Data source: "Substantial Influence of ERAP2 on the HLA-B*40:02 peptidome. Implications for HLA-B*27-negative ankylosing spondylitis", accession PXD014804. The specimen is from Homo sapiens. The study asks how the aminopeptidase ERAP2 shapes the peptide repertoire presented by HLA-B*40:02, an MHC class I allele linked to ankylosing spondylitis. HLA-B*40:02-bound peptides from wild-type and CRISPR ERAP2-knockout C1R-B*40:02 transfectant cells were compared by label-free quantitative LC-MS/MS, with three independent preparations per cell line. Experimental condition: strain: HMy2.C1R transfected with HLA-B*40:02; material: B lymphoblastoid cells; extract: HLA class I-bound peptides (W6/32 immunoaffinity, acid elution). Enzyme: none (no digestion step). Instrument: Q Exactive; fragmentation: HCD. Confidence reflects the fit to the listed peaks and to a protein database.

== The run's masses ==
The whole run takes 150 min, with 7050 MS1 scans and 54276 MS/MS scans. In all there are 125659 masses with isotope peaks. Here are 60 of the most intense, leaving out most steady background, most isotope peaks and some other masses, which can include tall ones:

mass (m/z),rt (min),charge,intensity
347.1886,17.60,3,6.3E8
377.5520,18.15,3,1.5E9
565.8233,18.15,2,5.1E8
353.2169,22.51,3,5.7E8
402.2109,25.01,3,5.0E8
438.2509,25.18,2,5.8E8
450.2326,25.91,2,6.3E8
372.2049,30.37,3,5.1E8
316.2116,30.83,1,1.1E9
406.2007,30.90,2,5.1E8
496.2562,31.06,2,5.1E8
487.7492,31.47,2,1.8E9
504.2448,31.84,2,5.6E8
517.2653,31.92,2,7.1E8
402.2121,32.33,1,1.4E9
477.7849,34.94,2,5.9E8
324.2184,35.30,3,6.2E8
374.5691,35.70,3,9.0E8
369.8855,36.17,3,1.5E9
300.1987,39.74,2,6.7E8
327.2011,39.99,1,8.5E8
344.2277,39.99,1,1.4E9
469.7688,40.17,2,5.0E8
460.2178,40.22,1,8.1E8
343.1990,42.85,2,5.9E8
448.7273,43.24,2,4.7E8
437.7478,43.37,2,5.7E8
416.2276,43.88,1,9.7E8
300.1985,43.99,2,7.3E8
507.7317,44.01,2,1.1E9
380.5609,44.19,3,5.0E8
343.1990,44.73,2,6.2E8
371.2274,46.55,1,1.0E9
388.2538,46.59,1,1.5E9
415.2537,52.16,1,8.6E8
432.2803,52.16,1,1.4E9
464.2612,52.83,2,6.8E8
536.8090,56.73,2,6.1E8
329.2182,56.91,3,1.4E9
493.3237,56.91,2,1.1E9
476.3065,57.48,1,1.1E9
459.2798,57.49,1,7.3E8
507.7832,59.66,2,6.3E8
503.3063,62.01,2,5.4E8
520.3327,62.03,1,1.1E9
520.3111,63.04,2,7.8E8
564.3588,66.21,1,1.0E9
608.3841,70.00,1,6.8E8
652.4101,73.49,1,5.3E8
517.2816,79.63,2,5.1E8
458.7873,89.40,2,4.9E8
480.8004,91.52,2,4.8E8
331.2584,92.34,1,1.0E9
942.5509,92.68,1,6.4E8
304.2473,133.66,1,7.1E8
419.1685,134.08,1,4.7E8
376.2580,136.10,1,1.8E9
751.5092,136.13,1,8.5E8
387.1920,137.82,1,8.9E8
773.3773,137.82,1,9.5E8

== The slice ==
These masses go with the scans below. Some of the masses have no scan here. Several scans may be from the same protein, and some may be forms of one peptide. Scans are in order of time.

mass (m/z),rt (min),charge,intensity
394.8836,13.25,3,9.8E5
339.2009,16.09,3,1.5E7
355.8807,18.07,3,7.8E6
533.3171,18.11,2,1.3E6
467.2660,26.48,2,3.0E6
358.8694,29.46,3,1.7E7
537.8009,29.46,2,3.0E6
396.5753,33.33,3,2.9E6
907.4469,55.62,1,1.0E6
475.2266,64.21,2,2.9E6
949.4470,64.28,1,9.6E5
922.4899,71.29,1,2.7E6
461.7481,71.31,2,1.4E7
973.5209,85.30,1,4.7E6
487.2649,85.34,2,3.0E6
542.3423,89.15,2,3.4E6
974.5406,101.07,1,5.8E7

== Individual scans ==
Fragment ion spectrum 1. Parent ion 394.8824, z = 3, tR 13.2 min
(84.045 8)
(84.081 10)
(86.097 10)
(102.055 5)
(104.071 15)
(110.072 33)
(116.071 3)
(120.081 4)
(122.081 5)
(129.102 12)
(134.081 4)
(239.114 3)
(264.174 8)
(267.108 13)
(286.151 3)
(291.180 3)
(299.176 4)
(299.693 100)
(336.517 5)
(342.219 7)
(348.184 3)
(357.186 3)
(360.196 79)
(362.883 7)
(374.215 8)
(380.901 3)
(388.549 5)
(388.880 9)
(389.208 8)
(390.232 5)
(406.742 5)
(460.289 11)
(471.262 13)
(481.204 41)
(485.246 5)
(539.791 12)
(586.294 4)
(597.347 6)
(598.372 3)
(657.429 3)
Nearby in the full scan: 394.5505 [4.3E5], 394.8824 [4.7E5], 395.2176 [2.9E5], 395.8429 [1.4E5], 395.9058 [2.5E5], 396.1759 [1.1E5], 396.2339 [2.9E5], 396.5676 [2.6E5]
Possible identities: {"REAQTHIRAT": 0.99}
Protein: Dehydrogenase/reductase SDR family member 11 (DHRS11, Q6UWP2)
What each peak is: 110.072 -> immonium H, 460.289 -> y4, 86.097 -> immonium L/I, 388.880 -> parent-H2O^3, 389.208 -> parent-NH3^3, 84.045 -> immonium E-H2O, 597.347 -> y5, 485.246 -> b4, 102.055 -> y1-H2O, 299.176 -> y5^2, 586.294 -> b5, 286.151 -> b2, 357.186 -> b3

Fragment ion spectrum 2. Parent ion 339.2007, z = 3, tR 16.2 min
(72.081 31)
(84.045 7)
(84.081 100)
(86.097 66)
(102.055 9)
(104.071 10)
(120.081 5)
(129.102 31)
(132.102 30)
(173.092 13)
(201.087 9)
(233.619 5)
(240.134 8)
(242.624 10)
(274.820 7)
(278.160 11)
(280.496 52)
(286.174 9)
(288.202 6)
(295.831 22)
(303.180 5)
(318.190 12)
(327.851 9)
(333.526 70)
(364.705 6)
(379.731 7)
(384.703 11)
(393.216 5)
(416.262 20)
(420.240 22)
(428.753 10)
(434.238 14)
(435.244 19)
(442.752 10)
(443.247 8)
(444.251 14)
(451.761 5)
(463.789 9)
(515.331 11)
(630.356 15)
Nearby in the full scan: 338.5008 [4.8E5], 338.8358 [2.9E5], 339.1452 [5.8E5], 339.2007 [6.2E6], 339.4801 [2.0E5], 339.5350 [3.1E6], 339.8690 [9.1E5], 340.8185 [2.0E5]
Possible identities: {"KEKDVQRL": 0.65, "KEKDRQVL": 0.30}
Protein: Serine/threonine-protein kinase 17A (STK17A, Q9UEE5), if the peptide is right
What each peak is under the best match: 84.081 -> immonium K-NH3, 333.526 -> parent-NH3^3, 86.097 -> immonium L/I, 72.081 -> immonium V, 132.102 -> y1, 416.262 -> y3, 435.244 -> y7-H2O^2, 630.356 -> y5, 444.251 -> y7^2, 434.238 -> b7-NH3^2, 515.331 -> y4, 442.752 -> b7^2, 242.624 -> b4-NH3^2, 102.055 -> immonium E, 240.134 -> b2-H2O, 84.045 -> immonium E-H2O, 379.731 -> y6^2, 288.202 -> y2, 364.705 -> b6^2

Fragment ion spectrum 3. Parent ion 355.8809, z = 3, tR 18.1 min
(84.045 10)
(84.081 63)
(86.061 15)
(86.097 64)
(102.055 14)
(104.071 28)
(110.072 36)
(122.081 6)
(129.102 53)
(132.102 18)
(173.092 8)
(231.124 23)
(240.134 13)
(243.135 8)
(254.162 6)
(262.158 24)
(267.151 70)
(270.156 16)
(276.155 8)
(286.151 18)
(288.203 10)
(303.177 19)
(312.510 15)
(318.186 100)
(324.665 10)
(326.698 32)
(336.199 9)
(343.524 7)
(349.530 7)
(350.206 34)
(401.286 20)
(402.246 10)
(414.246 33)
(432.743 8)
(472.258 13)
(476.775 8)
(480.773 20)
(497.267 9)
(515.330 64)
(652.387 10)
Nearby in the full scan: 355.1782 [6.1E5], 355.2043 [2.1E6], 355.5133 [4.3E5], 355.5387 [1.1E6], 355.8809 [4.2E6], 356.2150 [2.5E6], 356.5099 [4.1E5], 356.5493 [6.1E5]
Possible identities: {"REKHNIRL": 0.99}
Protein: Prefoldin subunit 2 (PFDN2, Q9UHV9)
What each peak is: 318.186 -> y5-NH3^2, 267.151 -> b4-H2O^2, 86.097 -> immonium L/I, 515.330 -> y4, 84.081 -> immonium K-NH3, 110.072 -> immonium H, 350.206 -> parent-NH3^3, 414.246 -> b3, 326.698 -> y5^2, 401.286 -> y3, 132.102 -> y1, 286.151 -> b2, 102.055 -> immonium E, 84.045 -> immonium E-H2O, 288.203 -> y2, 652.387 -> y5, 324.665 -> b5-NH3^2, 276.155 -> b4^2

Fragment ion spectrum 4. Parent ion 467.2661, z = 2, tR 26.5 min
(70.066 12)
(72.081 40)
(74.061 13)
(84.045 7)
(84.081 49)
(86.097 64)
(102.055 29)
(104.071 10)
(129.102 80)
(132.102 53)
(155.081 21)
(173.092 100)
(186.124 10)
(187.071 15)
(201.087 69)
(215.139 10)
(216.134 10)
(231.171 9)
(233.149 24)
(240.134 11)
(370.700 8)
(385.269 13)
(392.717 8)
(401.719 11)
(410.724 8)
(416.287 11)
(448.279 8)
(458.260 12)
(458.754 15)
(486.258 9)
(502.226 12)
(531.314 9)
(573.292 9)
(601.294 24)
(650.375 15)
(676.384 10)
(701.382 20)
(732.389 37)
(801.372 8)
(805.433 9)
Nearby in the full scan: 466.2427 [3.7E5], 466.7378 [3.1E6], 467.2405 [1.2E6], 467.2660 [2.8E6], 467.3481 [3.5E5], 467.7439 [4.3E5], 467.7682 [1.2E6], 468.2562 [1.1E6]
Possible identities: {"KELDSKTI": 0.99}
Protein: Double-strand-break repair protein rad21 homolog (RAD21, O60216)
What each peak is: 86.097 -> immonium L/I, 132.102 -> y1, 84.081 -> immonium K-NH3, 102.055 -> immonium E, 233.149 -> y2, 701.382 -> b6, 458.754 -> parent-NH3^2, 74.061 -> immonium T, 458.260 -> parent-H2O^2, 401.719 -> b7^2, 240.134 -> b2-H2O, 215.139 -> y2-H2O, 676.384 -> y6, 573.292 -> b5, 805.433 -> y7, 486.258 -> b4, 392.717 -> b7-H2O^2, 448.279 -> y4, 84.045 -> immonium E-H2O

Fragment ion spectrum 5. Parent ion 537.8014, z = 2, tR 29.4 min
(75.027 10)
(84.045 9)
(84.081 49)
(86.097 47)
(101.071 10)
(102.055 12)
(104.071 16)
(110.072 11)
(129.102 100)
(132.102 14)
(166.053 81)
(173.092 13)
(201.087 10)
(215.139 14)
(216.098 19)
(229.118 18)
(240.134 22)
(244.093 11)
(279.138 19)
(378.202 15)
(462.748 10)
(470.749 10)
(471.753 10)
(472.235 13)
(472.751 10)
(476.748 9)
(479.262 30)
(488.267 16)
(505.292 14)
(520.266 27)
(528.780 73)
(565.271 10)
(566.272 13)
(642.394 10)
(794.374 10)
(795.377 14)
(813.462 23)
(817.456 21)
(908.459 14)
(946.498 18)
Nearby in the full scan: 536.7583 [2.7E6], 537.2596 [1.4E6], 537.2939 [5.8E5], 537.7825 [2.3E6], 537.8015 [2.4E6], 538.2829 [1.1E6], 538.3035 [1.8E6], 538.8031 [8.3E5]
Possible identities: {"KEKAGKWEV": 0.99}
Protein: Ribosome biogenesis protein NSA2 homolog (NSA2, O95478)
What each peak is: 84.081 -> immonium K-NH3, 479.262 -> b8^2, 240.134 -> b2-H2O, 817.456 -> y7, 946.498 -> y8, 229.118 -> y2-H2O, 102.055 -> immonium E, 642.394 -> b6, 470.749 -> b8-NH3^2, 84.045 -> immonium E-H2O

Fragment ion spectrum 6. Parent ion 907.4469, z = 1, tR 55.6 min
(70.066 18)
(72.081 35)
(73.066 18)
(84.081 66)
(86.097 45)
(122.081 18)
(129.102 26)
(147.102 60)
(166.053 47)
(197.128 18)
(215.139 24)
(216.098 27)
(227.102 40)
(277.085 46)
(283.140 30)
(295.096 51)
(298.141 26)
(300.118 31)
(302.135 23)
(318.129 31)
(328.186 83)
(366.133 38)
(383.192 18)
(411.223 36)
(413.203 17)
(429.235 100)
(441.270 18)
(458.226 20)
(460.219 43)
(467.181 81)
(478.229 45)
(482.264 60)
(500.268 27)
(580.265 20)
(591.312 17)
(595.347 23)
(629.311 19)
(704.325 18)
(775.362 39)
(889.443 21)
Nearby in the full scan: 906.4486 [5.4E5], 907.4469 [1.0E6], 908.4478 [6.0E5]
Possible identities: {"IDVITAEM(ox)": 0.99}
Protein: Structural maintenance of chromosomes protein 3 (SMC3, Q9UQE7)
What each peak is: 328.186 -> b3, 467.181 -> y4, 295.096 -> y2, 166.053 -> y1, 277.085 -> y2-H2O, 86.097 -> immonium L/I, 366.133 -> y3, 72.081 -> immonium V, 595.347 -> b6-H2O, 302.135 -> y3-CH4SO, 580.265 -> y5, 441.270 -> b4
Probable second peptide in the scan: KDFSPEAL (1+), giving 429.235 -> y4, 478.229 -> b4, 704.325 -> b6, 775.362 -> b7

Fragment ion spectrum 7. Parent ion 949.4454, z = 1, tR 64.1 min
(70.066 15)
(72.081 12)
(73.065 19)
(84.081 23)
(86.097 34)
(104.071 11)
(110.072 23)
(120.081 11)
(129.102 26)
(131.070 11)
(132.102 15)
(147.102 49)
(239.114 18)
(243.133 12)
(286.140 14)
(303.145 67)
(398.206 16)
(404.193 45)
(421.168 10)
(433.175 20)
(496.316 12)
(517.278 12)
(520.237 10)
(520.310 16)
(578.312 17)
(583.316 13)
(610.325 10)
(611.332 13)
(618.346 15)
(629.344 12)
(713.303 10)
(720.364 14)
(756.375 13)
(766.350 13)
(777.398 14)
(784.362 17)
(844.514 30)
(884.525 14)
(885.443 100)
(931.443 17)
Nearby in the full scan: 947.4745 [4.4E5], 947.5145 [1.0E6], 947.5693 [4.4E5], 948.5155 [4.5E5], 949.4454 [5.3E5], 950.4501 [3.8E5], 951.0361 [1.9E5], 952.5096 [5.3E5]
Possible identities: {"GDIM(ox)ITHF": 0.99}
Protein: Protein kinase C iota type (PRKCI, P41743)
What each peak is: 885.443 -> parent-CH4SO, 303.145 -> y2, 404.193 -> y3, 86.097 -> immonium L/I, 110.072 -> immonium H, 433.175 -> b4, 784.362 -> b7, 931.443 -> parent-H2O, 286.140 -> b3, 777.398 -> y6, 720.364 -> b7-CH4SO, 756.375 -> a7, 766.350 -> b7-H2O, 517.278 -> y4, 120.081 -> immonium F

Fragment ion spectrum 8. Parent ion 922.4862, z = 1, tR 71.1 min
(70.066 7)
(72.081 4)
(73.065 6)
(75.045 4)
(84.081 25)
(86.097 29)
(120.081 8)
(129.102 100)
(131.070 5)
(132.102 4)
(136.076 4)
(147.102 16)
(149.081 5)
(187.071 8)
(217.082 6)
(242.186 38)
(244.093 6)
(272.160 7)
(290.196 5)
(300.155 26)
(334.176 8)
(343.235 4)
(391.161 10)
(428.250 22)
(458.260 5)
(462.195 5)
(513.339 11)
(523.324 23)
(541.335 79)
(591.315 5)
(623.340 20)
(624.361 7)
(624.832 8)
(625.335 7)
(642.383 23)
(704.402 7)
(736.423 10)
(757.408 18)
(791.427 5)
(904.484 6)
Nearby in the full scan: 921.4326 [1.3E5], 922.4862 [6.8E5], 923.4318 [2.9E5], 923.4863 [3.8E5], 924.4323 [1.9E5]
Possible identities: {"GEIKITDF": 0.99}
Protein: Serine/threonine-protein kinase tousled-like 1 (TLK1, Q9UKI8) (or a close relative)
What each peak is: 541.335 -> b5, 242.186 -> IK internal, 86.097 -> immonium L/I, 300.155 -> b3, 84.081 -> immonium K-NH3, 642.383 -> b6, 523.324 -> b5-H2O, 428.250 -> b4, 623.340 -> y5, 757.408 -> b7, 513.339 -> a5, 736.423 -> y6, 187.071 -> b2, 120.081 -> immonium F, 272.160 -> a3, 217.082 -> TD internal, 904.484 -> parent-H2O, 458.260 -> KITD internal, 343.235 -> KIT internal

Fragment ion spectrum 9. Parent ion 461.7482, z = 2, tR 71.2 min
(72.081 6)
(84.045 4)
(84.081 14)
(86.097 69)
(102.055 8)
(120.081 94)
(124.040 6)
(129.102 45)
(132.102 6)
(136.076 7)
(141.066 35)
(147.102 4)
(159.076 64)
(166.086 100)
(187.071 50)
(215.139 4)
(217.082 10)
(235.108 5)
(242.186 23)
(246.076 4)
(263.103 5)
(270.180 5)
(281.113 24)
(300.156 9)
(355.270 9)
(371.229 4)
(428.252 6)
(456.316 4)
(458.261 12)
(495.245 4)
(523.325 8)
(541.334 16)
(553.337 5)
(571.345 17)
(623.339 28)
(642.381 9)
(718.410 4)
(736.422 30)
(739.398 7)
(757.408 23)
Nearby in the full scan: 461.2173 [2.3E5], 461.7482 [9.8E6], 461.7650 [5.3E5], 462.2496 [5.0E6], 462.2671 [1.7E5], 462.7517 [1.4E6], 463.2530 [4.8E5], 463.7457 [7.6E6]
Same neutral mass as scan 8, in a different charge state and at about the same time. The peaks in common include that scan's b2, b3, b4, b5, b6, b7, y5 and y6.
Possible identities: {"GEIKITDF": 0.99}
Protein: Serine/threonine-protein kinase tousled-like 1 (TLK1, Q9UKI8) (or a close relative)
What each peak is: 166.086 -> y1, 120.081 -> immonium F, 86.097 -> immonium L/I, 159.076 -> a2, 187.071 -> b2, 736.422 -> y6, 623.339 -> y5, 281.113 -> y2, 242.186 -> IK internal, 757.408 -> b7, 541.334 -> b5, 84.081 -> immonium K-NH3, 458.261 -> KITD internal, 217.082 -> TD internal, 642.381 -> b6, 355.270 -> IKI internal, 300.156 -> b3, 102.055 -> immonium E, 523.325 -> b5-H2O, 739.398 -> b7-H2O, 428.252 -> b4, 263.103 -> y2-H2O, 718.410 -> y6-H2O, 371.229 -> EIK internal, 84.045 -> immonium E-H2O, 495.245 -> y4, 456.316 -> IKIT internal, 215.139 -> IT internal

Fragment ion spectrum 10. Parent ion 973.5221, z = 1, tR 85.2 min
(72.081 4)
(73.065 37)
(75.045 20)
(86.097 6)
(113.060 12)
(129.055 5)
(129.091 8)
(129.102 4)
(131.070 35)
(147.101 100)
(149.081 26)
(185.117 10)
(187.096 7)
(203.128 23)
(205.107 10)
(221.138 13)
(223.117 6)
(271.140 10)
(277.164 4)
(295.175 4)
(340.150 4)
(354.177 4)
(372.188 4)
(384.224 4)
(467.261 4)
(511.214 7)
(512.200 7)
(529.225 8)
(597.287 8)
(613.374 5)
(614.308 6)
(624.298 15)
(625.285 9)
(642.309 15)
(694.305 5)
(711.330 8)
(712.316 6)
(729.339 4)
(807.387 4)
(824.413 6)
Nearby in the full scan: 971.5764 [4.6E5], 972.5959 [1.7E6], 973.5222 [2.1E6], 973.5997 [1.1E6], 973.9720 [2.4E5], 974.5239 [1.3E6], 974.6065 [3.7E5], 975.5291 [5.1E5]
Possible identities: {"EEVGNISIL": 0.90}
Protein: Double-strand-break repair protein rad21 homolog (RAD21, O60216)
What each peak is: 642.309 -> b6, 624.298 -> b6-H2O, 271.140 -> VGN internal, 625.285 -> b6-NH3, 529.225 -> b5, 711.330 -> b7-H2O, 512.200 -> b5-NH3, 511.214 -> b5-H2O, 86.097 -> immonium L/I, 824.413 -> b8-H2O, 712.316 -> b7-NH3, 384.224 -> VGNI internal, 729.339 -> b7, 72.081 -> immonium V, 372.188 -> GNIS internal

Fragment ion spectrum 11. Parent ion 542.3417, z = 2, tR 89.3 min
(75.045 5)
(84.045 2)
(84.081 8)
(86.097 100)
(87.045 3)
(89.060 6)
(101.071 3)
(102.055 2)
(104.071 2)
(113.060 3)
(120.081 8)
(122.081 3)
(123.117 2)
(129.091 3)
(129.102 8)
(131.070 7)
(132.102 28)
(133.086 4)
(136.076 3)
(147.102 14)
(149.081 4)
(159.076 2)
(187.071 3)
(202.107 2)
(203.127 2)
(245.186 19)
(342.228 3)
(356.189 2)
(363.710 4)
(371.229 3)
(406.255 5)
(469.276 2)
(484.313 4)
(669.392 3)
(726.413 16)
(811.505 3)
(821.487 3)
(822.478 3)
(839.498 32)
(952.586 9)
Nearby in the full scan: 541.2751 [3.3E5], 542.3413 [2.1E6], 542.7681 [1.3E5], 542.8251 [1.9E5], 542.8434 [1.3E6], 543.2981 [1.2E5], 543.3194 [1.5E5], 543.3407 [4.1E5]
Possible identities: {"KELLGQGLLL": 0.95}
Protein: Eukaryotic translation initiation factor 3 subunit C-like protein (EIF3CL, B5ME19) (or a close relative)
What each peak is: 86.097 -> immonium L/I, 839.498 -> b8, 132.102 -> y1, 245.186 -> y2, 726.413 -> b7, 952.586 -> b9, 84.081 -> immonium K-NH3, 363.710 -> b7^2, 484.313 -> b4, 822.478 -> b8-NH3, 371.229 -> b3, 811.505 -> a8, 669.392 -> b6, 101.071 -> immonium Q, 821.487 -> b8-H2O, 84.045 -> immonium E-H2O, 102.055 -> immonium E

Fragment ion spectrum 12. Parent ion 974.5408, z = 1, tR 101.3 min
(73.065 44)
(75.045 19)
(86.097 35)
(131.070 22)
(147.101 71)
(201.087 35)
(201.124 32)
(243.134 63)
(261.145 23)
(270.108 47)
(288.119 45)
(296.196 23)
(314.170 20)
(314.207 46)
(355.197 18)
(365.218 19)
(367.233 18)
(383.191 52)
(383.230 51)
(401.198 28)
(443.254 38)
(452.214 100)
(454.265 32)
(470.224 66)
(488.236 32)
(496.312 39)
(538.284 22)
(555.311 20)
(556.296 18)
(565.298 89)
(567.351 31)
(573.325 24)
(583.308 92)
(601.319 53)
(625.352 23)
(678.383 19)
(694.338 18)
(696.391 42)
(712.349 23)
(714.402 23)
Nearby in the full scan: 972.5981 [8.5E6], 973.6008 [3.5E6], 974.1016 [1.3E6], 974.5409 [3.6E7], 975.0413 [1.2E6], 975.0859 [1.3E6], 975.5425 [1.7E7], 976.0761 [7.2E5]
Possible identities: {"AESISLLEL": 0.99}
Protein: Double-strand-break repair protein rad21 homolog (RAD21, O60216)
What each peak is: 583.308 -> b6-H2O, 470.224 -> b5-H2O, 243.134 -> y2-H2O, 601.319 -> b6, 383.191 -> b4-H2O, 314.207 -> ISL internal, 288.119 -> b3, 696.391 -> b7-H2O, 86.097 -> immonium L/I, 201.087 -> b2, 488.236 -> b5, 573.325 -> a6, 714.402 -> b7, 261.145 -> y2, 296.196 -> ISL-H2O internal

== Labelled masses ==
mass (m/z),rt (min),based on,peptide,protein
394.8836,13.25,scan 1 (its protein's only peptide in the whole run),REAQTHIRAT,DHRS11 (rests on one peptide)
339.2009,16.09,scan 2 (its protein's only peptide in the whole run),KEKDVQRL (uncertain),"STK17A, if the peptide is right (rests on one peptide)"
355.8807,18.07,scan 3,REKHNIRL,PFDN2
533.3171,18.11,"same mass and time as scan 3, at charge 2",REKHNIRL,PFDN2
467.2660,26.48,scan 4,KELDSKTI,RAD21
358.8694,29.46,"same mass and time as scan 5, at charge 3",KEKAGKWEV,NSA2
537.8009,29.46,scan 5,KEKAGKWEV,NSA2
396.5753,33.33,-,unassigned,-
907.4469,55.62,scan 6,IDVITAEM(ox),SMC3
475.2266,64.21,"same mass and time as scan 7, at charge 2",GDIM(ox)ITHF,PRKCI
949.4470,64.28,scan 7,GDIM(ox)ITHF,PRKCI
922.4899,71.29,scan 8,GEIKITDF,TLK1 (or a close relative)
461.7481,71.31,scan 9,GEIKITDF,TLK1 (or a close relative)
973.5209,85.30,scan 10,EEVGNISIL,RAD21
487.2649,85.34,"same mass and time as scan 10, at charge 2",EEVGNISIL,RAD21
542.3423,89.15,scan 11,KELLGQGLLL,EIF3CL (or a close relative)
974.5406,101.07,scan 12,AESISLLEL,RAD21

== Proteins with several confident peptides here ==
- Scans 4, 10 and 12: 3 peptides of Double-strand-break repair protein rad21 homolog (RAD21, O60216). These scans cover residues 147-155, 330-337 and 576-584 of its 631 residues.